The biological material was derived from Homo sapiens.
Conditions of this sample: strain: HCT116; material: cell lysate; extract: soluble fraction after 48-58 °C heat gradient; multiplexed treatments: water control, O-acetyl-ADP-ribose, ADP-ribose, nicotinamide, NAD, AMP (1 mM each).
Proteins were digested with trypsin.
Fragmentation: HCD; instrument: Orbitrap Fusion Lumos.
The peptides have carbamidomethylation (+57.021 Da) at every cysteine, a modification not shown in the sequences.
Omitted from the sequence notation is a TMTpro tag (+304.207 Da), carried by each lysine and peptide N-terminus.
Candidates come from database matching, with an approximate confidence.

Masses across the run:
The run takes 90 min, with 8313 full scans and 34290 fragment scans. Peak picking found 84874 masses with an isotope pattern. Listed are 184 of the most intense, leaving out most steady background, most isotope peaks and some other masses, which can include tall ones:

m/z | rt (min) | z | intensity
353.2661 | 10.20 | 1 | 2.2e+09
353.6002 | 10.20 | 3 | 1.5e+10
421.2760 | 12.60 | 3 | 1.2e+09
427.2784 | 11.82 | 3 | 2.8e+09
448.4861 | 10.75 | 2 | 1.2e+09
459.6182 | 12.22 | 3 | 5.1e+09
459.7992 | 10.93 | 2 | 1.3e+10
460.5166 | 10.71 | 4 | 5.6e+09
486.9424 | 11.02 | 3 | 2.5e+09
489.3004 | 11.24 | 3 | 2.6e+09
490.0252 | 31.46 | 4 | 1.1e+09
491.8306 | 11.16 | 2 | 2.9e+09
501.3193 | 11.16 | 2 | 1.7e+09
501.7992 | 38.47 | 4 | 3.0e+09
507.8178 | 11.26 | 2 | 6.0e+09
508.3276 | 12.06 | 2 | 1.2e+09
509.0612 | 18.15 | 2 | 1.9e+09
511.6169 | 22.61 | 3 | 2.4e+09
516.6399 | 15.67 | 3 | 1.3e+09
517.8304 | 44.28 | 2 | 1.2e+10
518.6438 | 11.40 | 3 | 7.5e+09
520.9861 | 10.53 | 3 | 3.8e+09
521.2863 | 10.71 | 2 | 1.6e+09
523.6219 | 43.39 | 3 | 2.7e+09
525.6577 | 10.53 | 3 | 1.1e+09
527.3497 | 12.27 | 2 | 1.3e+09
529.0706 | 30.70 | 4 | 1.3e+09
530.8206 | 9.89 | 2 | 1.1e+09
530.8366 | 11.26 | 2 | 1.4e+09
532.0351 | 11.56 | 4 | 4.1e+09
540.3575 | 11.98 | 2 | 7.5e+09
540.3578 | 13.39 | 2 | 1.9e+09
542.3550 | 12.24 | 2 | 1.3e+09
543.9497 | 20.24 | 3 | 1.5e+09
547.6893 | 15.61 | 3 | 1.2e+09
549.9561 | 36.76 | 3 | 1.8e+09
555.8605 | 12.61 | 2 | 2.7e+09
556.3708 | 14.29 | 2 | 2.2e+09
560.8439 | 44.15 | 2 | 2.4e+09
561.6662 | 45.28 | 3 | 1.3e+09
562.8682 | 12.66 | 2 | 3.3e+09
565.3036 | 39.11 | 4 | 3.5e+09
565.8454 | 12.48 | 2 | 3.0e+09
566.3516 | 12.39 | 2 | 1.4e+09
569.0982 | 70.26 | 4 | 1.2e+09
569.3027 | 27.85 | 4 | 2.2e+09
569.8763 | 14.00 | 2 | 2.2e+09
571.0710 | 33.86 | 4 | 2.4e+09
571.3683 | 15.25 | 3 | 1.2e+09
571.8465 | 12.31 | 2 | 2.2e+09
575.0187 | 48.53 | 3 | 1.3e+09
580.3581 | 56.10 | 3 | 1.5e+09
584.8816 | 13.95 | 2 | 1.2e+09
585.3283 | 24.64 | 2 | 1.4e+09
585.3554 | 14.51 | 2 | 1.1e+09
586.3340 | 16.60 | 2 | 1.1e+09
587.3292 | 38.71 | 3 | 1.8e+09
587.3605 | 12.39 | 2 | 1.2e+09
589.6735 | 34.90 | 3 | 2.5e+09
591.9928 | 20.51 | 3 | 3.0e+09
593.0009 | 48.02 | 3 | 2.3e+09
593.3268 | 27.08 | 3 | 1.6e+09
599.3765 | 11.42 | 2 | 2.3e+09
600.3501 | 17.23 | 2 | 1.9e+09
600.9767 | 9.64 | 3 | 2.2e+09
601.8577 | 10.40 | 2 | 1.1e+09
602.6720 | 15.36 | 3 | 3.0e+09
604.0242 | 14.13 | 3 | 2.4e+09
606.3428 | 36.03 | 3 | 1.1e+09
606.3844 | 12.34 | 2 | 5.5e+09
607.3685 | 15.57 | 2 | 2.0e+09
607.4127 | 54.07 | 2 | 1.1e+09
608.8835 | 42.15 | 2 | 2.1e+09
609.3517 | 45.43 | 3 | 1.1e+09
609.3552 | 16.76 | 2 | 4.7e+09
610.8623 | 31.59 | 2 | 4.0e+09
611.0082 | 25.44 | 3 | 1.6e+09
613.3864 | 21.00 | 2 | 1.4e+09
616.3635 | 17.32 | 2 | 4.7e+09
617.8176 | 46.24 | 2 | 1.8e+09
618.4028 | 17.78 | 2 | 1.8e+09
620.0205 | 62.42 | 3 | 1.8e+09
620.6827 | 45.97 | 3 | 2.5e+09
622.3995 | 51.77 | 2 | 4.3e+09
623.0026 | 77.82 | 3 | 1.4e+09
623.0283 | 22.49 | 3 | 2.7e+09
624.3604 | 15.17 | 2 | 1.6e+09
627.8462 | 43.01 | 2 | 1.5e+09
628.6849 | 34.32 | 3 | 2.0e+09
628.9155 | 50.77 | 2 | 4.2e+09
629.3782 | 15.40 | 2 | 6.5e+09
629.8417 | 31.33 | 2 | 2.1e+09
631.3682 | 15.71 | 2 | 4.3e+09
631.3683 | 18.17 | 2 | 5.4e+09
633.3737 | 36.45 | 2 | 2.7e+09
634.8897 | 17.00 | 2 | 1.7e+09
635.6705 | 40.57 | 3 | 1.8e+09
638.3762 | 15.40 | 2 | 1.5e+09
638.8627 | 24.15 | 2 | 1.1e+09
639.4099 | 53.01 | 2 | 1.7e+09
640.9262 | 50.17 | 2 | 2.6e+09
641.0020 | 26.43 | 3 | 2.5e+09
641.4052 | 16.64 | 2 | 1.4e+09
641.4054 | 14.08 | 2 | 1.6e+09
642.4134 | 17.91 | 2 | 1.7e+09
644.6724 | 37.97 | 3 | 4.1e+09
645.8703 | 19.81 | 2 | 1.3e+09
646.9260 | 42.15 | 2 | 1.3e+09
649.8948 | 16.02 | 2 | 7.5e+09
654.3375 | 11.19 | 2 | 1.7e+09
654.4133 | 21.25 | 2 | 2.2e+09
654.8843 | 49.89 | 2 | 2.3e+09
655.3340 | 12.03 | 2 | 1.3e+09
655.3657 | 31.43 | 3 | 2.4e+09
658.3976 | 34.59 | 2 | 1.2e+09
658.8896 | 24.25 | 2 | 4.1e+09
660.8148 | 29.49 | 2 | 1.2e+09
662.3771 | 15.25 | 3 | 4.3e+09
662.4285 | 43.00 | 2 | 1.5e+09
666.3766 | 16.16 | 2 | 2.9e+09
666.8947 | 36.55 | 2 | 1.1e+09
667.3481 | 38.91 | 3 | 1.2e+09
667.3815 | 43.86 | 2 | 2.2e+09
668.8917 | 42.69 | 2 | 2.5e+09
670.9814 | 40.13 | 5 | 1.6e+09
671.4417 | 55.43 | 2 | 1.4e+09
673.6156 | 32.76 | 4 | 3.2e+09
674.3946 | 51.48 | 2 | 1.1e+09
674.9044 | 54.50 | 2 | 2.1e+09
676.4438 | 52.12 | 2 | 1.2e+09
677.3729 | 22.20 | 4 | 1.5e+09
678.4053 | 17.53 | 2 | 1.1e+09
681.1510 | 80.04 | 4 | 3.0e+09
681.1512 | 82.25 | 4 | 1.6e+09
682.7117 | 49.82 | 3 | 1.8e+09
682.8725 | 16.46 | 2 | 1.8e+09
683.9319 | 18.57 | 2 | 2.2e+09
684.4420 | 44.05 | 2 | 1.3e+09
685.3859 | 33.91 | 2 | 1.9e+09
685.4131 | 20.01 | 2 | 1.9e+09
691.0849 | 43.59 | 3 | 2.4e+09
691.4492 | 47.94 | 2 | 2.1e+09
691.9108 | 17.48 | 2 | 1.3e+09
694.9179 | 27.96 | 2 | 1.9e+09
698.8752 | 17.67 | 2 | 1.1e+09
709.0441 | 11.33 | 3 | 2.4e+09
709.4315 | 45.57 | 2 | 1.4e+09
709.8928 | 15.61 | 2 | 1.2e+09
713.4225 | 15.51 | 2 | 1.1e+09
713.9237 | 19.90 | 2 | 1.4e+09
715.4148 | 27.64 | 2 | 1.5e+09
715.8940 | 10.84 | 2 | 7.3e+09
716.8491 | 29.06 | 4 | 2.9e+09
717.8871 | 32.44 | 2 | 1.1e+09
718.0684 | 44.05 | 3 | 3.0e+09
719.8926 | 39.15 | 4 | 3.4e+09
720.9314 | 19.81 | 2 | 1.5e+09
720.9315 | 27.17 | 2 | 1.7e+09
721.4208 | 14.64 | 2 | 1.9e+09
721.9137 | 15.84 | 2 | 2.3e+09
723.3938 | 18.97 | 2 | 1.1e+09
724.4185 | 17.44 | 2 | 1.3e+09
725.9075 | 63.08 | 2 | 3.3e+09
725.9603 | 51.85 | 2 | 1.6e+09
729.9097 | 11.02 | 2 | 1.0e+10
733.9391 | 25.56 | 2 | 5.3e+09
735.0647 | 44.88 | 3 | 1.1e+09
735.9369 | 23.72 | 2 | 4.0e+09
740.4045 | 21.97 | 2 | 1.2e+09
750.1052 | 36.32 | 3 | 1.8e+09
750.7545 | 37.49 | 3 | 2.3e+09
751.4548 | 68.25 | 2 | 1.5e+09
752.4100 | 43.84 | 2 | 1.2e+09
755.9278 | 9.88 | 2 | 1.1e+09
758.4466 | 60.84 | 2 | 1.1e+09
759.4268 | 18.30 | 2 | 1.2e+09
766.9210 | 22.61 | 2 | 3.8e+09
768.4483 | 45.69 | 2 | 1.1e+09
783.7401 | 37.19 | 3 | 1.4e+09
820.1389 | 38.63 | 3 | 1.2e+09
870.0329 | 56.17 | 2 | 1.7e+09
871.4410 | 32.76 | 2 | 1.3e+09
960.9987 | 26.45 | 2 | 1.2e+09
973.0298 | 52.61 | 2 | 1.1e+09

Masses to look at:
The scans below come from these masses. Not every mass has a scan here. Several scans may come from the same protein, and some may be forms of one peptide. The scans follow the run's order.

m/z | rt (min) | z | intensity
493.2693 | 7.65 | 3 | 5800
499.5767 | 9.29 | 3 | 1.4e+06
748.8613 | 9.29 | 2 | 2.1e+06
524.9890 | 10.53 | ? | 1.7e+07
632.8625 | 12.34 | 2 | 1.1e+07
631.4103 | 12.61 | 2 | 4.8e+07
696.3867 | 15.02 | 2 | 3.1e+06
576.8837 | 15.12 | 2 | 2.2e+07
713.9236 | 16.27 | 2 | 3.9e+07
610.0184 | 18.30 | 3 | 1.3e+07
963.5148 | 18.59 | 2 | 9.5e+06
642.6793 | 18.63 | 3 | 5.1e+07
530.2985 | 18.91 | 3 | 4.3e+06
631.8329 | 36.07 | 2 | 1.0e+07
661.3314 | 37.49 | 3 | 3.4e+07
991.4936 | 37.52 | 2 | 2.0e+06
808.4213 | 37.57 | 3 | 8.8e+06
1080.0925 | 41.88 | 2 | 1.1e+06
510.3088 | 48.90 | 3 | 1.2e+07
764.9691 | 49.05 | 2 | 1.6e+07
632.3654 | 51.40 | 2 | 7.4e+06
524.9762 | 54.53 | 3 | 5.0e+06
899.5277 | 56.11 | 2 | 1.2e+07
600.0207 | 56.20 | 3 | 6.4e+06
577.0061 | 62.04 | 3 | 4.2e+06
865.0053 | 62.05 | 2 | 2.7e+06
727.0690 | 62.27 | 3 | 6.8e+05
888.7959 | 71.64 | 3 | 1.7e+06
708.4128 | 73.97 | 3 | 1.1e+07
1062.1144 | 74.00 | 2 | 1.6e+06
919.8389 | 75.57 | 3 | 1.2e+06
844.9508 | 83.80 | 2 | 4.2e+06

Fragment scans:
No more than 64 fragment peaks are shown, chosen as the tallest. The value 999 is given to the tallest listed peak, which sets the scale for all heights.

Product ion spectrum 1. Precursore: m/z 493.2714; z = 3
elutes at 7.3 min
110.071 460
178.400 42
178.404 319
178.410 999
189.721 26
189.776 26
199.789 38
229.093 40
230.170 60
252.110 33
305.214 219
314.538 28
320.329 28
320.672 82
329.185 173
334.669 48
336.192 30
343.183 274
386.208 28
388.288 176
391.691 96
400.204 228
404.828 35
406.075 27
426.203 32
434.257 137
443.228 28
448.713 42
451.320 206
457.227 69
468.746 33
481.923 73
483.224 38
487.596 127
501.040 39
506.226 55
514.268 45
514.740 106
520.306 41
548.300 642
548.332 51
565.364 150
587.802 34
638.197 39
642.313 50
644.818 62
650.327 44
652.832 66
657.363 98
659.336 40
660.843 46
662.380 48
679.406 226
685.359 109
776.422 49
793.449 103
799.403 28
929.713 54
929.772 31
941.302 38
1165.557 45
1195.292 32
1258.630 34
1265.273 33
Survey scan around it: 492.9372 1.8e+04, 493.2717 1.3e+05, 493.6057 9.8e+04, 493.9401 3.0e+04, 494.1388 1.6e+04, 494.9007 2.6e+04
Annotated peaks:
| m/z | ion |
|---|---|
| 548.300 | b2 |
| 110.071 | H immonium |
| 343.183 | b3²⁺ |
| 400.204 | b4²⁺ |
| 679.406 | y3 |
| 305.214 | tag ion |
| 451.320 | y1 |
| 565.364 | y2 |
| 434.257 | b1 |
| 487.596 | precursor-NH3³⁺ |
| 685.359 | b3 |
| 793.449 | y4 |
| 657.363 | a3 |
| 391.691 | b4-NH3²⁺ |
| 457.227 | b5²⁺ |
| 548.332 | y2-NH3 |
| 776.422 | y4-NH3 |
| 334.669 | b3-NH3²⁺ |
| 662.380 | y3-NH3 |
| 514.268 | y6-NH3²⁺ |
| 448.713 | b5-NH3²⁺ |
| 520.306 | a2 |
| 229.093 | int(NN) |
| 252.110 | int(NH) |
| 799.403 | b4 |
Candidates, best first:
* ENHNNNK: 99%

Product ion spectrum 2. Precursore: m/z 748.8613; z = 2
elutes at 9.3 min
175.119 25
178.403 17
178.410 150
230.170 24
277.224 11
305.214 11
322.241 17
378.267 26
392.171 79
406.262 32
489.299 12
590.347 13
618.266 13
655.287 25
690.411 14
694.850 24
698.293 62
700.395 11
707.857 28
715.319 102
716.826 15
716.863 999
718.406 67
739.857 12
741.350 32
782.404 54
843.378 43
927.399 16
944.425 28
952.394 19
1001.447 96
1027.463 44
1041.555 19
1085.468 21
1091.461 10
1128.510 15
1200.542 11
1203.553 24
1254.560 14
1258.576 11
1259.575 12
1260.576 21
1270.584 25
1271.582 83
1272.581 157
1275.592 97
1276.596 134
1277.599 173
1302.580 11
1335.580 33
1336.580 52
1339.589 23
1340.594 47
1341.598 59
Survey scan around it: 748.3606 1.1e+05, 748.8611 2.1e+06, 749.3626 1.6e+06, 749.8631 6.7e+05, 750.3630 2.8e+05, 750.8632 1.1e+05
Annotated peaks:
| m/z | ion |
|---|---|
| 716.863 | precursor-CH4SO²⁺ |
| 715.319 | y6 |
| 392.171 | y3 |
| 718.406 | b4-CH4SO |
| 698.293 | y6-NH3 |
| 782.404 | b4 |
| 1027.463 | y9-CH4SO |
| 843.378 | y7 |
| 406.262 | b1 |
| 944.425 | y8 |
| 378.267 | a1 |
| 175.119 | y1 |
| 1041.555 | b7-CH4SO |
| 927.399 | y8-NH3 |
| 618.266 | y5 |
| 590.347 | b3-CH4SO |
| 739.857 | precursor-H2O²⁺ |
| 489.299 | b2-CH4SO |
| 305.214 | tag ion |
| 1091.461 | y9 |
Candidates, best first:
* TM[Oxidation]TQPPEGCR: 99%

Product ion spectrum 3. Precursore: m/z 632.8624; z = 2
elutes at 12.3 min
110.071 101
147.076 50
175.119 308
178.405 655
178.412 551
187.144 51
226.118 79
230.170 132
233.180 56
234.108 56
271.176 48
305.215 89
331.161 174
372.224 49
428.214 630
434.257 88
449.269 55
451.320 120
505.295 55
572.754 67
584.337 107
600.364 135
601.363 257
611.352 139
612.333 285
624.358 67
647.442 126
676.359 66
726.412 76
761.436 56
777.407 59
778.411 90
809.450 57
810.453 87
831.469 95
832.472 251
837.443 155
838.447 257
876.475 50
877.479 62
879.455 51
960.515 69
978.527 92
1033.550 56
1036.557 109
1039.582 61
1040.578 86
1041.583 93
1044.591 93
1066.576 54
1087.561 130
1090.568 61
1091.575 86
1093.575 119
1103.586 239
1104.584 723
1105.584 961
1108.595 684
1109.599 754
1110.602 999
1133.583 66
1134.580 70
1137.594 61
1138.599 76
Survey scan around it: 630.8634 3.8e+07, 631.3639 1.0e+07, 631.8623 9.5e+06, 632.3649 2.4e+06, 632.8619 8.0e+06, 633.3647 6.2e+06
Annotated peaks:
| m/z | ion |
|---|---|
| 175.119 | y1 |
| 831.469 | y8 |
| 305.215 | tag ion |
| 434.257 | b1 |
| 676.359 | b4 |
| 777.407 | b5 |
| 505.295 | b2 |
| 876.475 | b6 |
| 372.224 | y3-NH3 |
| 271.176 | y2-NH3 |
Candidates, best first:
* EAGNTVTLR: 90%

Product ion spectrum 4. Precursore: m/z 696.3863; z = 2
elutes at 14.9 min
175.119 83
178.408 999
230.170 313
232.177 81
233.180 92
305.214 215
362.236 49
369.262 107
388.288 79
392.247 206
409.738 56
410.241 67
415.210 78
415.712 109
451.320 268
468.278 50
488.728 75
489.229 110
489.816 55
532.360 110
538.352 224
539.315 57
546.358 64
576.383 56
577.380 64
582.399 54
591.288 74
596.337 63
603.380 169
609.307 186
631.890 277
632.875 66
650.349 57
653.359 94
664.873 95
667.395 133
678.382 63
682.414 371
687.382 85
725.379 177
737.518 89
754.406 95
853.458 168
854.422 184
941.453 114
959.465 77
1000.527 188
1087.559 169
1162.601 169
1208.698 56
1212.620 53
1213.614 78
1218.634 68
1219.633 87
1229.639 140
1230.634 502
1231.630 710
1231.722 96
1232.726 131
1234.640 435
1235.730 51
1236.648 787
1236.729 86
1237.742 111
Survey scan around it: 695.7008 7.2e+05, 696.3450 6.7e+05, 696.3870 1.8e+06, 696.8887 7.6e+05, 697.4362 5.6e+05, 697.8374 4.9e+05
Annotated peaks:
| m/z | ion |
|---|---|
| 451.320 | y1 |
| 538.352 | y2 |
| 305.214 | tag ion |
| 392.247 | b1 |
| 1000.527 | y6 |
| 854.422 | b5 |
| 725.379 | b4 |
| 853.458 | y5 |
| 667.395 | y3 |
| 941.453 | b6 |
| 687.382 | precursor-H2O²⁺ |
| 596.337 | b3 |
| 539.315 | b2 |
Candidates, best first:
* SFGEESK: 99%

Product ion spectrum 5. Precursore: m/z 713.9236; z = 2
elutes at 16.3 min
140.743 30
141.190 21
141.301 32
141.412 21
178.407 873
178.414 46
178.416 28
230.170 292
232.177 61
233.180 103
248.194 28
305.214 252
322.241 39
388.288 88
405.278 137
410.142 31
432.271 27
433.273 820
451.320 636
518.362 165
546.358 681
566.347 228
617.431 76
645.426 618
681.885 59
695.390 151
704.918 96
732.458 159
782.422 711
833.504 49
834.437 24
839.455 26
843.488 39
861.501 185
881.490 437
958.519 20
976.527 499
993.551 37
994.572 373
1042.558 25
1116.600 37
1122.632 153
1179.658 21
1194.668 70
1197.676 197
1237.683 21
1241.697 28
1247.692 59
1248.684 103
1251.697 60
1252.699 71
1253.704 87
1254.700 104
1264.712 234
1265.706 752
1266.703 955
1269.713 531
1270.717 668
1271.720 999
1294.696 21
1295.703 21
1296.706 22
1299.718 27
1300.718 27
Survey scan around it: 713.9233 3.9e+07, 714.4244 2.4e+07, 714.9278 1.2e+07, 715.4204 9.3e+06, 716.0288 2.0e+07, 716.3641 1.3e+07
Annotated peaks:
| m/z | ion |
|---|---|
| 433.273 | b1 |
| 782.422 | y4 |
| 546.358 | b2 |
| 451.320 | y1 |
| 645.426 | b3 |
| 976.527 | b6 |
| 881.490 | y5 |
| 994.572 | y6 |
| 305.214 | tag ion |
| 566.347 | y2 |
| 861.501 | b5 |
| 518.362 | a2 |
| 732.458 | b4 |
| 695.390 | y3 |
| 405.278 | a1 |
| 704.918 | precursor-H2O²⁺ |
| 617.431 | a3 |
| 833.504 | a5 |
| 843.488 | b5-H2O |
| 958.519 | b6-H2O |
Candidates, best first:
* QIVSEDK: 99%

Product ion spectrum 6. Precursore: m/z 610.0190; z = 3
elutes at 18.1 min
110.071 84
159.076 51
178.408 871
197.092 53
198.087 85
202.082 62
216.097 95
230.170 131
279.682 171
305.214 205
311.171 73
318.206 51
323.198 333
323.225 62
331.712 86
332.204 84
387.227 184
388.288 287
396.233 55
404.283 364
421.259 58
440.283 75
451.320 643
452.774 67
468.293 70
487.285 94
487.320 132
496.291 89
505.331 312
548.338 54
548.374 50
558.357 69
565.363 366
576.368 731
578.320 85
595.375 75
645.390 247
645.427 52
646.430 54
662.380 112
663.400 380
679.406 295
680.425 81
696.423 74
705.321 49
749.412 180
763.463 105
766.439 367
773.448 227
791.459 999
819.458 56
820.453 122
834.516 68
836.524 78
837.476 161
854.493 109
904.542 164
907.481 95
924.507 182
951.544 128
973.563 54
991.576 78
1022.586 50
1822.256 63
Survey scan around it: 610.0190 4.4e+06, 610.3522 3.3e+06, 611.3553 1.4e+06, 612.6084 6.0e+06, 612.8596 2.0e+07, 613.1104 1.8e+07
Annotated peaks:
| m/z | ion |
|---|---|
| 791.459 | b5 |
| 576.368 | b3 |
| 451.320 | y1 |
| 663.400 | b4 |
| 766.439 | y4 |
| 565.363 | y2 |
| 404.283 | b1 |
| 505.331 | b2 |
| 679.406 | y3 |
| 645.390 | b4-H2O |
| 773.448 | b5-H2O |
| 305.214 | tag ion |
| 924.507 | y6 |
| 749.412 | y4-NH3 |
| 904.542 | b6 |
| 837.476 | y5 |
| 487.320 | b2-H2O |
| 820.453 | y5-NH3 |
| 662.380 | y3-NH3 |
| 763.463 | a5 |
| 907.481 | y6-NH3 |
| 216.097 | int(SQ) |
| 198.087 | int(SQ-H2O) |
| 991.576 | b7 |
| 558.357 | b3-H2O |
| 202.082 | int(SN) |
| 819.458 | y5-H2O |
| 548.338 | y2-NH3 |
| 973.563 | b7-H2O |
| 159.076 | int(AS) |
| 548.374 | a3 |
Candidates, best first:
* VTASQLSASNNK: 99%

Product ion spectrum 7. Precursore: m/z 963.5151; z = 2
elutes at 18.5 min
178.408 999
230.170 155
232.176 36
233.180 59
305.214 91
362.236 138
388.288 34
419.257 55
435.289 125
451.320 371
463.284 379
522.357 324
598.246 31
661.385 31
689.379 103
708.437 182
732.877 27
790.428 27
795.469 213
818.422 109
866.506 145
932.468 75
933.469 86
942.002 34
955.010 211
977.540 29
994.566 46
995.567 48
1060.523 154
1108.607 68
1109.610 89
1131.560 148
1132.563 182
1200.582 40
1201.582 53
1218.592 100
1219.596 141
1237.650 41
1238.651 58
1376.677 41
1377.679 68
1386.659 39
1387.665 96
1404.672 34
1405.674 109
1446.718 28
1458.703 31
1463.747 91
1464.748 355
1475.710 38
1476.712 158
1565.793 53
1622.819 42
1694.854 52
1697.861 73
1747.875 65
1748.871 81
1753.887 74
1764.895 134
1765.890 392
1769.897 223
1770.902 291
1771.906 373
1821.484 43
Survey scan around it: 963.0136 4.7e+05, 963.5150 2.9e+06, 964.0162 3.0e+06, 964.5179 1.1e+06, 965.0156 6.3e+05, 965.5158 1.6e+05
Annotated peaks:
| m/z | ion |
|---|---|
| 463.284 | b2 |
| 451.320 | y1 |
| 522.357 | y2 |
| 795.469 | y4 |
| 955.010 | precursor-NH3²⁺ |
| 708.437 | y3 |
| 1132.563 | b8 isotope |
| 1060.523 | b7 |
| 1131.560 | b8 |
| 866.506 | y5 |
| 1219.596 | b9 isotope |
| 362.236 | b1 |
| 435.289 | a2 |
| 818.422 | b5 |
| 689.379 | b4 |
| 1218.592 | b9 |
| 305.214 | tag ion |
| 1463.747 | y10 |
| 1109.610 | y7 isotope |
| 933.469 | b6 isotope |
| 932.468 | b6 |
| 1108.607 | y7 |
| 1238.651 | y8 isotope |
| 1201.582 | b9-H2O isotope |
| 995.567 | y6 isotope |
| 994.566 | y6 |
| 1376.677 | a10 |
| 1237.650 | y8 |
| 1200.582 | b9-H2O |
| 1386.659 | b10-H2O |
| 1475.710 | b11 |
| 1404.672 | b10 |
| 661.385 | a4 |
| 598.246 | int(PEENQ) |
| 977.540 | y6-NH3 |
| 1446.718 | y10-NH3 |
| 790.428 | a5 |
Candidates, best first:
* GTPEENQASWAK: 99%

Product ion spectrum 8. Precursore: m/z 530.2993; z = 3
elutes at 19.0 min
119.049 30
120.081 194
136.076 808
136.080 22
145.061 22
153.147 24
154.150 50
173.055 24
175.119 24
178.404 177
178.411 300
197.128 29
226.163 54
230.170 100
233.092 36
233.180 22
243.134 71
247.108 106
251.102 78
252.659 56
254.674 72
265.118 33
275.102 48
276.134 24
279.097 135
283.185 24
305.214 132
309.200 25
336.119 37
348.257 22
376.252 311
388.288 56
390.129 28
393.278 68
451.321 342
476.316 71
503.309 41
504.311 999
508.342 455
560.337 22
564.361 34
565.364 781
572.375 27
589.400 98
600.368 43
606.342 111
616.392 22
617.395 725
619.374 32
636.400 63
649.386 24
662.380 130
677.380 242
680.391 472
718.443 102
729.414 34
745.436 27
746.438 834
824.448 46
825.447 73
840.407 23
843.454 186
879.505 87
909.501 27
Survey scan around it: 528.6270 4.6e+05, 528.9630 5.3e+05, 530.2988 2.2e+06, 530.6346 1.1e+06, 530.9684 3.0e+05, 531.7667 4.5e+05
Annotated peaks:
| m/z | ion |
|---|---|
| 504.311 | b2 |
| 746.438 | b4 |
| 136.076 | Y immonium |
| 565.364 | y3 |
| 617.395 | b3 |
| 680.391 | y4 |
| 508.342 | y2 |
| 451.321 | y1 |
| 376.252 | b1 |
| 843.454 | y5 |
| 279.097 | int(YD) |
| 305.214 | tag ion |
| 662.380 | y4-H2O |
| 718.443 | a4 |
| 589.400 | a3 |
| 251.102 | int(YD-CO) |
| 825.447 | y5-H2O |
| 254.674 | y2²⁺ |
| 476.316 | a2 |
| 243.134 | int(LE) |
| 226.163 | y1²⁺ |
| 600.368 | b3-NH3 |
| 336.119 | int(YDG) |
| 729.414 | b4-NH3 |
| 909.501 | b5 |
| 173.055 | int(DG) |
| 283.185 | y3²⁺ |
| 145.061 | int(DG-CO) |
| 348.257 | a1 |
Candidates, best first:
* AQLEYDGGK: 99%

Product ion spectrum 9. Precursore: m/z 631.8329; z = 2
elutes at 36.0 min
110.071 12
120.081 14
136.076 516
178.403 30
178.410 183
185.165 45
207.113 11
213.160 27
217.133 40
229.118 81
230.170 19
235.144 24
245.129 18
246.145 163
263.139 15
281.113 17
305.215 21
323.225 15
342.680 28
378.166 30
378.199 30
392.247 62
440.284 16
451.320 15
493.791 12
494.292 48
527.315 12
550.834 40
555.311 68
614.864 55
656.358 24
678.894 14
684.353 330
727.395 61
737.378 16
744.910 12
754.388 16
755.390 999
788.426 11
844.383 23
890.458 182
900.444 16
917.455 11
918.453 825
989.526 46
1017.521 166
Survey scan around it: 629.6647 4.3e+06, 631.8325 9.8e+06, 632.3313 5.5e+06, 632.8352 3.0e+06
Annotated peaks:
| m/z | ion |
|---|---|
| 755.390 | b4 |
| 918.453 | b5 |
| 136.076 | Y immonium |
| 684.353 | b3 |
| 890.458 | a5 |
| 1017.521 | b6 |
| 246.145 | y2 |
| 229.118 | y2-NH3 |
| 555.311 | b2 |
| 392.247 | b1 |
| 727.395 | a4 |
| 989.526 | a6 |
| 185.165 | int(VL-CO) |
| 213.160 | int(VL) |
| 656.358 | a3 |
| 235.144 | int(YV-CO) |
| 305.215 | tag ion |
| 737.378 | b4-H2O |
| 900.444 | b5-H2O |
| 263.139 | int(YV) |
| 527.315 | a2 |
Candidates, best first:
* SYEAYVLN: 99%

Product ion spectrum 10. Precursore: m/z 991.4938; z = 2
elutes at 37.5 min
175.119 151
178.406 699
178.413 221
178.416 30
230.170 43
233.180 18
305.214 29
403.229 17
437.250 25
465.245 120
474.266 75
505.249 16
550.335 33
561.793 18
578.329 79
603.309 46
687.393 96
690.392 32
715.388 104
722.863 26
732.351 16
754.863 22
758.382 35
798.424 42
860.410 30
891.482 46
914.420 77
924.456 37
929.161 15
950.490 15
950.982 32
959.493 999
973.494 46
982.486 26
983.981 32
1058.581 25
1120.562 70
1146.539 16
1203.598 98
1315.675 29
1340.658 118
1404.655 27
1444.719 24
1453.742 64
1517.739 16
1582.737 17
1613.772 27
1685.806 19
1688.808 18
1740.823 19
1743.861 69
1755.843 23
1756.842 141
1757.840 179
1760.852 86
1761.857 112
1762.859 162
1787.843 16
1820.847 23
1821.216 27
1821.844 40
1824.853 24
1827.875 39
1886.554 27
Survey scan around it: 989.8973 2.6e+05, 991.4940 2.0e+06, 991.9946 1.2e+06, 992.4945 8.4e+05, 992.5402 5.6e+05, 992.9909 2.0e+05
Annotated peaks:
| m/z | ion |
|---|---|
| 959.493 | precursor-CH4SO²⁺ |
| 175.119 | y1 |
| 465.245 | b1 |
| 1340.658 | y11-CH4SO |
| 715.388 | b3 |
| 1203.598 | y10-CH4SO |
| 687.393 | a3 |
| 578.329 | b2 |
| 474.266 | y4 |
| 1120.562 | y9 |
| 1743.861 | b12-CH4SO |
| 1453.742 | y12-CH4SO |
| 973.494 | y8 |
| 603.309 | y5 |
| 798.424 | b4-CH4SO |
| 550.335 | a2 |
| 860.410 | y7 |
| 305.214 | tag ion |
| 1315.675 | b8-CH4SO |
| 1404.655 | y11 |
| 982.486 | precursor-H2O²⁺ |
| 1058.581 | b6-CH4SO |
| 437.250 | a1 |
| 1444.719 | b9-CH4SO |
| 754.863 | b9²⁺ |
| 561.793 | b6²⁺ |
| 403.229 | y3 |
| 1517.739 | y12 |
| 732.351 | y6 |
Candidates, best first:
* CLHM[Oxidation]FLQEEAIDR: 99%

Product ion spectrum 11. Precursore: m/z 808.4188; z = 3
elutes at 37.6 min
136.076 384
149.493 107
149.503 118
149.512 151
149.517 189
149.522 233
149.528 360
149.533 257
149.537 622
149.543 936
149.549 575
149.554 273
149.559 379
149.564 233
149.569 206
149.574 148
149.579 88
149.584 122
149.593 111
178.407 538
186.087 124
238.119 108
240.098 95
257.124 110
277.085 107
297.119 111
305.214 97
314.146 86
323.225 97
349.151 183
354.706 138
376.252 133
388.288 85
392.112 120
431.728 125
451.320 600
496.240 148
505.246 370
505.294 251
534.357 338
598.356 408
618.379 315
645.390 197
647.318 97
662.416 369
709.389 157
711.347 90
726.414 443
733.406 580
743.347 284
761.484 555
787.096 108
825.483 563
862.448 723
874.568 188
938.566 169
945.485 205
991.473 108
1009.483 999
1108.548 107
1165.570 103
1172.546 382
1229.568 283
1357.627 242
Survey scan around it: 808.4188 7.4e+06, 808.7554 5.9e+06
Annotated peaks:
| m/z | ion |
|---|---|
| 1009.483 | b6 |
| 862.448 | b5 |
| 451.320 | y1 |
| 733.406 | b4 |
| 825.483 | y4 |
| 761.484 | y4-CH4SO |
| 726.414 | y3 |
| 598.356 | y2 |
| 136.076 | Y immonium |
| 1172.546 | b7 |
| 662.416 | y3-CH4SO |
| 534.357 | y2-CH4SO |
| 618.379 | b3 |
| 1229.568 | b8 |
| 505.294 | b2 |
| 1357.627 | b9 |
| 945.485 | b6-CH4SO |
| 874.568 | y5-CH4SO |
| 349.151 | int(YGQ) |
| 938.566 | y5 |
| 709.389 | y3-NH3 |
| 376.252 | b1 |
| 392.112 | int(DEM[Oxidation]) |
| 991.473 | b6-H2O |
| 1108.548 | b7-CH4SO |
| 1165.570 | b8-CH4SO |
| 305.214 | tag ion |
| 314.146 | int(GQQ) |
Candidates, best first:
* AELDEM[Oxidation]YGQQIVQM[Oxidation]K: 99%

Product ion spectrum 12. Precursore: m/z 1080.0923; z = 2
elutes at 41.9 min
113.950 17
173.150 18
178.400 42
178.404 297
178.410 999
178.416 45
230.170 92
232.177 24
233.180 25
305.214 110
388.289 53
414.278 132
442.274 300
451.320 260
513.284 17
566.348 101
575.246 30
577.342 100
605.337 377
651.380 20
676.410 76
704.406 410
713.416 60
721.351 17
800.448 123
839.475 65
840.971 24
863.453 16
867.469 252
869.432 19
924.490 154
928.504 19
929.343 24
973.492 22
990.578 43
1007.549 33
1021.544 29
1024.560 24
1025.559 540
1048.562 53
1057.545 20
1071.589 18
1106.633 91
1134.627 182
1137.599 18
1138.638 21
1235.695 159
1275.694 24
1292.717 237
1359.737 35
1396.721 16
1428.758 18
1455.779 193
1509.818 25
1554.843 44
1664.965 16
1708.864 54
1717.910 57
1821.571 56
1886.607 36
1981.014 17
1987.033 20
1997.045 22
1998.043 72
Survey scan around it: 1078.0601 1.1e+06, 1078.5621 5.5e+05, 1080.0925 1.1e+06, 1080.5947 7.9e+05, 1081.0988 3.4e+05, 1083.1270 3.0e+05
Annotated peaks:
| m/z | ion |
|---|---|
| 1025.559 | y6 |
| 704.406 | b3 |
| 605.337 | b2 |
| 442.274 | b1 |
| 451.320 | y1 |
| 867.469 | b4 |
| 1292.717 | y9 |
| 1455.779 | y10 |
| 1134.627 | b7 |
| 1235.695 | y8 |
| 924.490 | b5 |
| 414.278 | a1 |
| 800.448 | y4 |
| 305.214 | tag ion |
| 566.348 | y2 |
| 577.342 | a2 |
| 1106.633 | a7 |
| 676.410 | a3 |
| 839.475 | a4 |
| 713.416 | y3 |
| 1717.910 | y12 |
| 1708.864 | b12 |
| 1554.843 | y11 |
| 1359.737 | b9 |
| 1007.549 | y6-H2O |
| 575.246 | int(PQSFD) |
| 1021.544 | b6 |
| 1275.694 | y9-NH3 |
| 1138.638 | y7 |
| 928.504 | y5 |
| 1071.589 | precursor-NH3²⁺ |
| 1428.758 | b10-H2O |
| 513.284 | y6²⁺ |
Candidates, best first:
* HYVYGPLPQSFDK: 99%

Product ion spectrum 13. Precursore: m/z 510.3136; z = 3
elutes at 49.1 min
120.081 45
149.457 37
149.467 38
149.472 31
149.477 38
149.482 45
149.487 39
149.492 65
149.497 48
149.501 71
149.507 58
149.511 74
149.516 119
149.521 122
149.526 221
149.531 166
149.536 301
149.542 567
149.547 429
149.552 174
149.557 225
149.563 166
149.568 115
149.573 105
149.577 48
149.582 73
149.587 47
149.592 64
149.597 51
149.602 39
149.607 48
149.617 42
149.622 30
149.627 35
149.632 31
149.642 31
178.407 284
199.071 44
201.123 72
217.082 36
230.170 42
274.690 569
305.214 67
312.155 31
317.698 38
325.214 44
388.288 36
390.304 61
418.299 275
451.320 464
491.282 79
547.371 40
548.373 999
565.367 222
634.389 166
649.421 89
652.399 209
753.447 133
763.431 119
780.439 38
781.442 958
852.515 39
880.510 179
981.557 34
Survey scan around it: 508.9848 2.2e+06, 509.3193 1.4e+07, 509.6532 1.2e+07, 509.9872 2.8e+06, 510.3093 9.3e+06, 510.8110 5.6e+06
Annotated peaks:
| m/z | ion |
|---|---|
| 548.373 | y2 |
| 781.442 | b4 |
| 274.690 | y2²⁺ |
| 451.320 | y1 |
| 418.299 | b1 |
| 565.367 | b2 |
| 652.399 | b3 |
| 880.510 | b5 |
| 634.389 | b3-H2O |
| 753.447 | a4 |
| 763.431 | b4-H2O |
| 649.421 | y3 |
| 201.123 | int(VT) |
| 305.214 | tag ion |
| 390.304 | a1 |
| 120.081 | F immonium |
| 325.214 | y3²⁺ |
| 199.071 | int(SE-H2O) |
| 852.515 | a5 |
| 217.082 | int(SE) |
| 981.557 | b6 |
Candidates, best first:
* IFSEVTPK: 99%

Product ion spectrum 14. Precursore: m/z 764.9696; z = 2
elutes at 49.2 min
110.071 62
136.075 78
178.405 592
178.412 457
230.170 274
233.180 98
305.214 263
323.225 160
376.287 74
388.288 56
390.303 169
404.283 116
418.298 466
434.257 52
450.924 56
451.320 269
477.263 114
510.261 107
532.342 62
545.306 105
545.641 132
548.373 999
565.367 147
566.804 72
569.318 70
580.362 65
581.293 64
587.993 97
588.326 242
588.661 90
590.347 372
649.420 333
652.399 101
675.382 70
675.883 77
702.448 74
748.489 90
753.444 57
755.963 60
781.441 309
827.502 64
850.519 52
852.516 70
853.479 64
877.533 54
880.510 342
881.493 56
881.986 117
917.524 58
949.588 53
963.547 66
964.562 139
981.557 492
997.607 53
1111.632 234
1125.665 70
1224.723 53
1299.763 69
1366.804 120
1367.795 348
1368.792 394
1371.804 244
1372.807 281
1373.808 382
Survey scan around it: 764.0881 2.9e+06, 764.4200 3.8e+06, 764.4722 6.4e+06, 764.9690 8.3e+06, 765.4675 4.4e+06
The same neutral mass as scan 13, at another charge and at about the same time. Recurring here: scan 13's b2, b3, b4, b5, b6, y1, y2 and y3.
Annotated peaks:
| m/z | ion |
|---|---|
| 548.373 | y2 |
| 981.557 | b6 |
| 418.298 | b1 |
| 880.510 | b5 |
| 649.420 | y3 |
| 781.441 | b4 |
| 451.320 | y1 |
| 305.214 | tag ion |
| 1111.632 | y7 |
| 390.303 | a1 |
| 565.367 | b2 |
| 964.562 | y6 |
| 652.399 | b3 |
| 748.489 | y4 |
| 852.516 | a5 |
| 963.547 | b6-H2O |
| 755.963 | precursor-H2O²⁺ |
| 753.444 | a4 |
| 877.533 | y5 |
Candidates, best first:
* IFSEVTPK: 90%

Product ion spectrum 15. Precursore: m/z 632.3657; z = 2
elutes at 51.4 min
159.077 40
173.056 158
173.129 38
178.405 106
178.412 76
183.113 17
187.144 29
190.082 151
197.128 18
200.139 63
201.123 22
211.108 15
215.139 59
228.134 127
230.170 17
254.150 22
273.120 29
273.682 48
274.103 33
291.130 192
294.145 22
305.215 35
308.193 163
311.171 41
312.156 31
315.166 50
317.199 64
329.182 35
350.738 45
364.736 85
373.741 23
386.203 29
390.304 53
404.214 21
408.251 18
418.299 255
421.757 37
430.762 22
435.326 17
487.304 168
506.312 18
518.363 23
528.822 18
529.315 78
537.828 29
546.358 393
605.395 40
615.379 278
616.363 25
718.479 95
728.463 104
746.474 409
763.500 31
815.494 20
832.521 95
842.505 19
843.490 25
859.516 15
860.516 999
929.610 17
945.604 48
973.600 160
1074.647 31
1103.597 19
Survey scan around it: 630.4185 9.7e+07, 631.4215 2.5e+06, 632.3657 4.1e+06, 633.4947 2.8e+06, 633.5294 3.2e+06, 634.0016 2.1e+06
Annotated peaks:
| m/z | ion |
|---|---|
| 860.516 | b5 |
| 746.474 | b4 |
| 546.358 | b2 |
| 615.379 | b3-H2O |
| 418.299 | b1 |
| 291.130 | y3 |
| 973.600 | b6 |
| 173.056 | y2-NH3 |
| 190.082 | y2 |
| 228.134 | int(LN) |
| 728.463 | b4-H2O |
| 718.479 | a4 |
| 832.521 | a5 |
| 200.139 | int(LN-CO) |
| 215.139 | int(LT) |
| 390.304 | a1 |
| 315.166 | int(SLN) |
| 945.604 | a6 |
| 311.171 | int(QSL-H2O) |
| 159.077 | int(TG) |
| 605.395 | a3 |
| 173.129 | int(SL-CO) |
| 329.182 | int(QSL) |
| 305.215 | tag ion |
| 274.103 | y3-NH3 |
| 1074.647 | b7 |
| 386.203 | y4-H2O |
| 273.120 | y3-H2O |
| 187.144 | int(LT-CO) |
| 616.363 | b3-NH3 |
| 843.490 | b5-NH3 |
| 518.363 | a2 |
| 201.123 | int(SL) |
| 404.214 | y4 |
| 842.505 | b5-H2O |
| 197.128 | int(LT-H2O) |
| 183.113 | int(SL-H2O) |
Candidates, best first:
* LQSLNLTGN: 99%

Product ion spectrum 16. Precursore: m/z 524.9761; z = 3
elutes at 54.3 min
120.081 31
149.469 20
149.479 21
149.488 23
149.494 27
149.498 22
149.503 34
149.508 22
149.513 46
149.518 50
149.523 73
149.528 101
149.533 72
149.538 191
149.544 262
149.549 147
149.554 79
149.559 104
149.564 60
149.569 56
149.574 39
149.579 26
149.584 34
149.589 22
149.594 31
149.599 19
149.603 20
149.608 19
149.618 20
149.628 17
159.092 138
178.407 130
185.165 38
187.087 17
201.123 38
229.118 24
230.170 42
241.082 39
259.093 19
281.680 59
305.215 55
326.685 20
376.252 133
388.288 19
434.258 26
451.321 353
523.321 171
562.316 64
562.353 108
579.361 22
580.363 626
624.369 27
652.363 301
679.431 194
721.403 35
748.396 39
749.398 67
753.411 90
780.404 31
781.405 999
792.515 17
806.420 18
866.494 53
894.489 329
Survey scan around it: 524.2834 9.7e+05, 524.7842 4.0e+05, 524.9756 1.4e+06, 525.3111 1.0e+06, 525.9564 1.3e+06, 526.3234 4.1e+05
Annotated peaks:
| m/z | ion |
|---|---|
| 781.405 | b4 |
| 580.363 | y2 |
| 451.321 | y1 |
| 894.489 | b5 |
| 652.363 | b3 |
| 679.431 | y3 |
| 523.321 | b2 |
| 376.252 | b1 |
| 562.353 | y2-H2O |
| 753.411 | a4 |
| 281.680 | y2-H2O²⁺ |
| 305.215 | tag ion |
| 866.494 | a5 |
| 241.082 | int(EE-H2O) |
| 201.123 | int(VE-CO) |
| 120.081 | F immonium |
| 624.369 | a3 |
| 229.118 | int(VE) |
| 259.093 | int(EE) |
| 792.515 | y4 |
Candidates, best first:
* AFEELVEK: 99%

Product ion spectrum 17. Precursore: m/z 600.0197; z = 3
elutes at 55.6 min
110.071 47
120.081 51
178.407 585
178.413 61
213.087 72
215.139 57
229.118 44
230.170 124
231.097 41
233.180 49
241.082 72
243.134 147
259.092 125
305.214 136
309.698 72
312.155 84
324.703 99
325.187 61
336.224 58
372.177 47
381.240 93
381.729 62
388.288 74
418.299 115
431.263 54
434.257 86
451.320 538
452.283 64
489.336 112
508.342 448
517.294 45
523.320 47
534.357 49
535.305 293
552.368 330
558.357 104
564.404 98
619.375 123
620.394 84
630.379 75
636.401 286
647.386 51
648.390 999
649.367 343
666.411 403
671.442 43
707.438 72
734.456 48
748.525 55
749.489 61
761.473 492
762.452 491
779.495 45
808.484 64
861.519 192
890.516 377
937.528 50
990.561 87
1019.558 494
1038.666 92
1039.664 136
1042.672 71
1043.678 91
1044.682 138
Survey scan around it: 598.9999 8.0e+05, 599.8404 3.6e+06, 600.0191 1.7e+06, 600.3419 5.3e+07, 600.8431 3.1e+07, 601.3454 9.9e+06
Annotated peaks:
| m/z | ion |
|---|---|
| 648.390 | b3 |
| 451.320 | y1 |
| 1019.558 | b6 |
| 761.473 | b4 |
| 666.411 | y3 |
| 890.516 | b5 |
| 552.368 | y2 |
| 535.305 | b2 |
| 243.134 | int(IE) |
| 305.214 | tag ion |
| 259.092 | int(EE) |
| 324.703 | y3-H2O²⁺ |
| 434.257 | b1 |
| 620.394 | a3 |
| 630.379 | b3-H2O |
| 241.082 | int(EE-H2O) |
| 215.139 | int(TI) |
| 534.357 | y2-H2O |
| 372.177 | int(IEE) |
| 517.294 | b2-H2O |
| 779.495 | y4 |
| 231.097 | int(EE-CO) |
Candidates, best first:
* ETIIEELNTK: 99%

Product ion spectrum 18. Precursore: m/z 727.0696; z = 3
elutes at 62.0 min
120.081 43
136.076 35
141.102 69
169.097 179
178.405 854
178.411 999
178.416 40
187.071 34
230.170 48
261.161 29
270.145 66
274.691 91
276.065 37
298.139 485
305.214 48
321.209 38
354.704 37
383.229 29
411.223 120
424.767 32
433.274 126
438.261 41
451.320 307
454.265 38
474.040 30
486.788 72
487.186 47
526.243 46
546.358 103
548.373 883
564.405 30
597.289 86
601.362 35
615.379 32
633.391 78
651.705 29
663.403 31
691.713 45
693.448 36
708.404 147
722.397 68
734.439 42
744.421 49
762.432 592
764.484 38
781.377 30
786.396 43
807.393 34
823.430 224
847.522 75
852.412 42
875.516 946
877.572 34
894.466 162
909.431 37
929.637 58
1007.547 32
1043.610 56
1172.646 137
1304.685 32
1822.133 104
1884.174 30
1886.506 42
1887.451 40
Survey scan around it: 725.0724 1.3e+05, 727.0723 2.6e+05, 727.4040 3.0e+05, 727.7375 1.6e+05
Annotated peaks:
| m/z | ion |
|---|---|
| 875.516 | b5 |
| 548.373 | y2 |
| 762.432 | b4 |
| 298.139 | int(PAE) |
| 451.320 | y1 |
| 823.430 | y4 |
| 169.097 | int(PA) |
| 894.466 | y5 |
| 708.404 | y3 |
| 1172.646 | b8 |
| 433.274 | b1 |
| 411.223 | int(EIPA) |
| 546.358 | b2 |
| 274.691 | y2²⁺ |
| 597.289 | int(PAELAD) |
| 633.391 | b3 |
| 847.522 | a5 |
| 141.102 | int(PA-CO) |
| 1043.610 | b7 |
| 744.421 | b4-H2O |
| 305.214 | tag ion |
| 734.439 | a4 |
| 354.704 | y3²⁺ |
| 276.065 | int(DC) |
| 187.071 | int(AD) |
| 1304.685 | y9 |
| 615.379 | b3-H2O |
| 1007.547 | y6 |
Candidates, best first:
* QLSEIPAELADCPK: 99%

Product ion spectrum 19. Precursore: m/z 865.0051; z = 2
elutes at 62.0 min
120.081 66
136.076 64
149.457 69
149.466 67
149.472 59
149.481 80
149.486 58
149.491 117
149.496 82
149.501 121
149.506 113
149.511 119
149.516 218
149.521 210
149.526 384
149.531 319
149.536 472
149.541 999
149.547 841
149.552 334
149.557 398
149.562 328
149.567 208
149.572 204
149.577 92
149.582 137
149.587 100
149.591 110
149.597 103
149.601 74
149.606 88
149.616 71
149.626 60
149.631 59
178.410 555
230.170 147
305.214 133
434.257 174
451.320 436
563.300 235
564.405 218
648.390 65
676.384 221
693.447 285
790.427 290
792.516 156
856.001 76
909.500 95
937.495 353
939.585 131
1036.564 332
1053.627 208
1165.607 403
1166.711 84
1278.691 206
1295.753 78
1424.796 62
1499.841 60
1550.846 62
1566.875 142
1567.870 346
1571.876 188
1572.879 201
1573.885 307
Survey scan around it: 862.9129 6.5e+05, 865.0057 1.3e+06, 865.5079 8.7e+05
Annotated peaks:
| m/z | ion |
|---|---|
| 451.320 | y1 |
| 1165.607 | b7 |
| 937.495 | b5 |
| 1036.564 | b6 |
| 790.427 | b4 |
| 693.447 | y3 |
| 563.300 | b2 |
| 676.384 | b3 |
| 564.405 | y2 |
| 1053.627 | y6 |
| 1278.691 | b8 |
| 434.257 | b1 |
| 792.516 | y4 |
| 305.214 | tag ion |
| 939.585 | y5 |
| 909.500 | a5 |
| 1166.711 | y7 |
| 1295.753 | y8 |
| 856.001 | precursor-H2O²⁺ |
| 120.081 | F immonium |
Candidates, best first:
* EEINFVEIK: 99%

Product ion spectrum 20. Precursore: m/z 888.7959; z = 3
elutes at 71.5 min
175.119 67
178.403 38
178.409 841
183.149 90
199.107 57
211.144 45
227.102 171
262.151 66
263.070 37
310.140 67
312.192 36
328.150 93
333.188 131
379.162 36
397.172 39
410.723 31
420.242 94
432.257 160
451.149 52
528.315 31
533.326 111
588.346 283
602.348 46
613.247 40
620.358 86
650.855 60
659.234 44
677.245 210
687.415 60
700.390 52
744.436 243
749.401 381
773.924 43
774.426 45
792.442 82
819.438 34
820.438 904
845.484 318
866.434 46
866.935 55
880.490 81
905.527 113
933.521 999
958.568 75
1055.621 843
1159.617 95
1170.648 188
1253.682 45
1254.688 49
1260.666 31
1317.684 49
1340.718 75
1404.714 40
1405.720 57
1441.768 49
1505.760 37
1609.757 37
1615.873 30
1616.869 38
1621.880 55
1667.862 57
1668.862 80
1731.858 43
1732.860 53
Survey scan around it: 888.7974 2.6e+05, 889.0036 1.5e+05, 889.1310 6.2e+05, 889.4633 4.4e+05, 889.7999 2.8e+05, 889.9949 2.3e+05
Annotated peaks:
| m/z | ion |
|---|---|
| 933.521 | b6 |
| 820.438 | b5 |
| 1055.621 | y11 |
| 749.401 | b4 |
| 845.484 | y9 |
| 588.346 | y6 |
| 744.436 | y8 |
| 677.245 | int(PETSM[Oxidation]D) |
| 1170.648 | y12 |
| 227.102 | int(PE) |
| 432.257 | y4 |
| 333.188 | y3 |
| 905.527 | a6 |
| 533.326 | b2 |
| 1159.617 | b8 |
| 420.242 | b1 |
| 328.150 | int(PET) |
| 183.149 | int(LP-CO) |
| 620.358 | b3 |
| 792.442 | a5 |
| 1668.862 | y17-CH4SO isotope |
| 1340.718 | y14-CH4SO |
| 958.568 | y10 |
| 175.119 | y1 |
| 310.140 | int(PET-H2O) |
| 262.151 | y2 |
| 687.415 | y7 |
| 1667.862 | y17-CH4SO |
| 199.107 | int(PE-CO) |
| 1405.720 | y14 isotope |
| 866.935 | y17²⁺ isotope |
| 1732.860 | y17 isotope |
| 451.149 | int(TSM[Oxidation]D) |
| 1317.684 | y13 |
| 1441.768 | y15-CH4SO |
| 1254.688 | y13-CH4SO isotope |
| 602.348 | b3-H2O |
| 866.434 | y17²⁺ |
| 211.144 | int(LP) |
| 1253.682 | y13-CH4SO |
| 1731.858 | y17 |
| 1404.714 | y14 |
| 1505.760 | y15 |
| 263.070 | int(M[Oxidation]D) |
| 1609.757 | b12 |
| 312.192 | int(PIT) |
| 528.315 | y11²⁺ |
| 1260.666 | b9 |
Candidates, best first:
* DLSEALPETSM[Oxidation]DPITGVGVVASR: 99%

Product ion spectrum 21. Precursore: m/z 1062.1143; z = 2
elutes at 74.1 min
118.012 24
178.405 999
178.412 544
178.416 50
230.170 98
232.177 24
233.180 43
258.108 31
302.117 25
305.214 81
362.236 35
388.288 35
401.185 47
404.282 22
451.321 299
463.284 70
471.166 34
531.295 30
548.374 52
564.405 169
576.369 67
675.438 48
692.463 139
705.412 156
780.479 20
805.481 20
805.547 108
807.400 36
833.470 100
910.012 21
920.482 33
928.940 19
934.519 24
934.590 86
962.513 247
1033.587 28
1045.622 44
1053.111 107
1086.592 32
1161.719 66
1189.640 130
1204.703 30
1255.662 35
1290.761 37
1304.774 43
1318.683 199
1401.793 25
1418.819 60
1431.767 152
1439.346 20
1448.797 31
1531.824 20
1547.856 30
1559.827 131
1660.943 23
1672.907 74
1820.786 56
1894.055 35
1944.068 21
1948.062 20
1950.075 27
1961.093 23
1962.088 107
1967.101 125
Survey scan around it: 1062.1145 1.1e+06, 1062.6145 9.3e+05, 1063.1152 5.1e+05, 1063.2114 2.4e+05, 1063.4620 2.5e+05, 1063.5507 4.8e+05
Annotated peaks:
| m/z | ion |
|---|---|
| 451.321 | y1 |
| 962.513 | b6 |
| 1318.683 | b9 |
| 564.405 | y2 |
| 705.412 | b4 |
| 1431.767 | b10 |
| 692.463 | y3 |
| 1559.827 | b11 |
| 1189.640 | b8 |
| 805.547 | y4 |
| 1053.111 | precursor-H2O²⁺ |
| 833.470 | b5 |
| 934.590 | y5 |
| 305.214 | tag ion |
| 1672.907 | b12 |
| 463.284 | b2 |
| 576.369 | b3 |
| 1161.719 | y7 |
| 1418.819 | y9 |
| 548.374 | a3 |
| 675.438 | y3-NH3 |
| 1045.622 | y6-NH3 |
| 1290.761 | y8 |
| 362.236 | b1 |
| 258.108 | int(EQ) |
| 1547.856 | y10 |
| 1401.793 | y9-NH3 |
| 934.519 | a6 |
| 1660.943 | y11 |
| 1531.824 | a11 |
| 805.481 | a5 |
Candidates, best first:
* GTLEQEVQELQLK: 99%

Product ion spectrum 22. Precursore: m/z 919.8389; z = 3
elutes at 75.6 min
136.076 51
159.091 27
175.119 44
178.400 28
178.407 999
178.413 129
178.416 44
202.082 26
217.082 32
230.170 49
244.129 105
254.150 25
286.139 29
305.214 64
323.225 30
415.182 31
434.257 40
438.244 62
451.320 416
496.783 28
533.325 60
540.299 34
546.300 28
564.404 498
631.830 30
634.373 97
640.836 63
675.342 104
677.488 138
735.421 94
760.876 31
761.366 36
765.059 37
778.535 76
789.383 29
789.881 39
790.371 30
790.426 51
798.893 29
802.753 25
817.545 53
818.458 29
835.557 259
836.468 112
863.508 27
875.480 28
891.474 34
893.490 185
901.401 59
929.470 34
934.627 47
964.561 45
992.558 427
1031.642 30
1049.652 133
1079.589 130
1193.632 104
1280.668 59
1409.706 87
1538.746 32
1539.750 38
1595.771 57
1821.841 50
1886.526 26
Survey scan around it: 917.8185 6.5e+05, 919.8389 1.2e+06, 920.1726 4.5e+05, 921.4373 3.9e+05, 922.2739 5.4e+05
Annotated peaks:
| m/z | ion |
|---|---|
| 564.404 | y2 |
| 992.558 | b7 |
| 451.320 | y1 |
| 835.557 | y5 |
| 893.490 | b6 |
| 677.488 | y3 |
| 1049.652 | y7 |
| 1079.589 | b8 |
| 836.468 | b5 |
| 244.129 | int(GVS) |
| 1193.632 | b9 |
| 634.373 | b3 |
| 735.421 | b4 |
| 1409.706 | b11 |
| 778.535 | y4 |
| 305.214 | tag ion |
| 533.325 | b2 |
| 1280.668 | b10 |
| 1595.771 | b13 |
| 817.545 | y5-H2O |
| 934.627 | y6 |
| 964.561 | a7 |
| 434.257 | b1 |
| 1539.750 | b12 isotope |
| 217.082 | int(SE) |
| 1538.746 | b12 |
| 415.182 | int(EGID) |
| 1031.642 | y7-H2O |
| 818.458 | b5-H2O |
| 286.139 | int(GID) |
| 875.480 | b6-H2O |
| 202.082 | int(SN) |
Candidates, best first:
* EVTTTGVSNSEEGIDVGTLLK: 99%

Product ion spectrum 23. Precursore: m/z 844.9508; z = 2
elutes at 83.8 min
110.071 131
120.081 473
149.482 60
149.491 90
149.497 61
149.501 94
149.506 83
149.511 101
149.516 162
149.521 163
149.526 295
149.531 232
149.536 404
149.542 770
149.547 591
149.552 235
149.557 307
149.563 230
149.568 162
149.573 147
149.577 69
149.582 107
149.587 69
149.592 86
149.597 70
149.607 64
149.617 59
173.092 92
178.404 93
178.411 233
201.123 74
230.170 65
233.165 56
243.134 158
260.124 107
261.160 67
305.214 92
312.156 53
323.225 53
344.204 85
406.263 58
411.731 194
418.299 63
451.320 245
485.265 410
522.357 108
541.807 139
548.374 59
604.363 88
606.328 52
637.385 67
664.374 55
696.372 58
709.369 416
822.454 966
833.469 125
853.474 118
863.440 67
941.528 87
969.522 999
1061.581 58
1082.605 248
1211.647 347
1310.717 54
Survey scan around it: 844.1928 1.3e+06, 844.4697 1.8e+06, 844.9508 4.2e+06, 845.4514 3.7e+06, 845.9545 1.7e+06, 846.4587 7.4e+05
Annotated peaks:
| m/z | ion |
|---|---|
| 969.522 | b6 |
| 822.454 | b5 |
| 120.081 | F immonium |
| 709.369 | b4 |
| 1211.647 | b8 |
| 1082.605 | b7 |
| 260.124 | y3-H2O |
| 173.092 | y2-H2O |
| 305.214 | tag ion |
| 941.528 | a6 |
| 406.263 | b1 |
| 1310.717 | b9 |
Candidates, best first:
* TTSDLFLEVTSAT: 99%

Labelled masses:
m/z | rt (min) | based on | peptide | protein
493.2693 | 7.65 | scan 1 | ENHNNNK | GPATCH2
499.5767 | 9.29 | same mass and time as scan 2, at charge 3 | TM[Oxidation]TQPPEGCR | GPATCH2
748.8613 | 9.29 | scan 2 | TM[Oxidation]TQPPEGCR | GPATCH2
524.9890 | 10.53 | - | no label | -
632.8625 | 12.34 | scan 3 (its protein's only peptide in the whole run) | EAGNTVTLR | MAGI1 (rests on one peptide)
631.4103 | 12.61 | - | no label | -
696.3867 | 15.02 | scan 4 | SFGEESK | AKAP9
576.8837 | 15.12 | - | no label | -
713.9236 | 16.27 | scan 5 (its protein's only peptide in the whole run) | QIVSEDK | MIS18A (rests on one peptide)
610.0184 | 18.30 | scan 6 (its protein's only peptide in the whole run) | VTASQLSASNNK | CDC42BPA (rests on one peptide)
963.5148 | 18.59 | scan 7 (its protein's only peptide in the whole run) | GTPEENQASWAK | JPT1 (rests on one peptide)
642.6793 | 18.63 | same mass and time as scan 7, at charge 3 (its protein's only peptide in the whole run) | GTPEENQASWAK | JPT1 (rests on one peptide)
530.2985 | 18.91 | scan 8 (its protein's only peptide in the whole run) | AQLEYDGGK | FGD4 (rests on one peptide)
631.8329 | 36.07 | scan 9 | SYEAYVLN | ATP1B1
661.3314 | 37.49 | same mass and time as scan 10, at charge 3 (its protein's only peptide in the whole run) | CLHM[Oxidation]FLQEEAIDR | SNX12 (rests on one peptide)
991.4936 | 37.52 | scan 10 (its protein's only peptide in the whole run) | CLHM[Oxidation]FLQEEAIDR | SNX12 (rests on one peptide)
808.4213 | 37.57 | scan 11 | AELDEM[Oxidation]YGQQIVQM[Oxidation]K | AKAP9
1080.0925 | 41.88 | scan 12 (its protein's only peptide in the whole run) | HYVYGPLPQSFDK | COX4I1 (rests on one peptide)
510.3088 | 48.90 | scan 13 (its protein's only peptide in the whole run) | IFSEVTPK | SIRT2 (rests on one peptide)
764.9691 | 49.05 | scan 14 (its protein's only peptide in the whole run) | IFSEVTPK | SIRT2 (rests on one peptide)
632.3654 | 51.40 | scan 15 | LQSLNLTGN | LRRC47
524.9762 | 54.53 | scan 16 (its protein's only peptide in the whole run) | AFEELVEK | RAB18 (rests on one peptide)
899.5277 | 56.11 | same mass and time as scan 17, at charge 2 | ETIIEELNTK | AKAP9
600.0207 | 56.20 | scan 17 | ETIIEELNTK | AKAP9
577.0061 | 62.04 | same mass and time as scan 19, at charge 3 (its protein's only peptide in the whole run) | EEINFVEIK | PRCC (rests on one peptide)
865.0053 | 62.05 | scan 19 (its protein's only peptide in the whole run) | EEINFVEIK | PRCC (rests on one peptide)
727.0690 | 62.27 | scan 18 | QLSEIPAELADCPK | LRRC47
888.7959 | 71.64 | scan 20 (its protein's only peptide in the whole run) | DLSEALPETSM[Oxidation]DPITGVGVVASR | MVB12B (rests on one peptide)
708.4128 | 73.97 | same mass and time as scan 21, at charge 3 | GTLEQEVQELQLK | AKAP9
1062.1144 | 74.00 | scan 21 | GTLEQEVQELQLK | AKAP9
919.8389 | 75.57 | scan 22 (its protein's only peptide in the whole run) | EVTTTGVSNSEEGIDVGTLLK | PLEKHA8P1 (or a close relative) (rests on one peptide)
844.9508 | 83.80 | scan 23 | TTSDLFLEVTSAT | LRRC47

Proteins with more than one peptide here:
- Scans 1 and 2: 2 peptides of G patch domain-containing protein 2 (GPATCH2, Q9NW75). These scans cover residues 105-111 and 180-189 of its 528 residues.
- Scans 4, 11, 17 and 21: 4 peptides of A-kinase anchor protein 9 (AKAP9, Q99996). These scans cover residues 328-337, 435-449, 739-751 and 1041-1047 of its 3907 residues.
- Scans 15, 18 and 23: 3 peptides of Leucine-rich repeat-containing protein 47 (LRRC47, Q8N1G4). These scans cover residues 155-163, 213-226 and 475-487 of its 583 residues.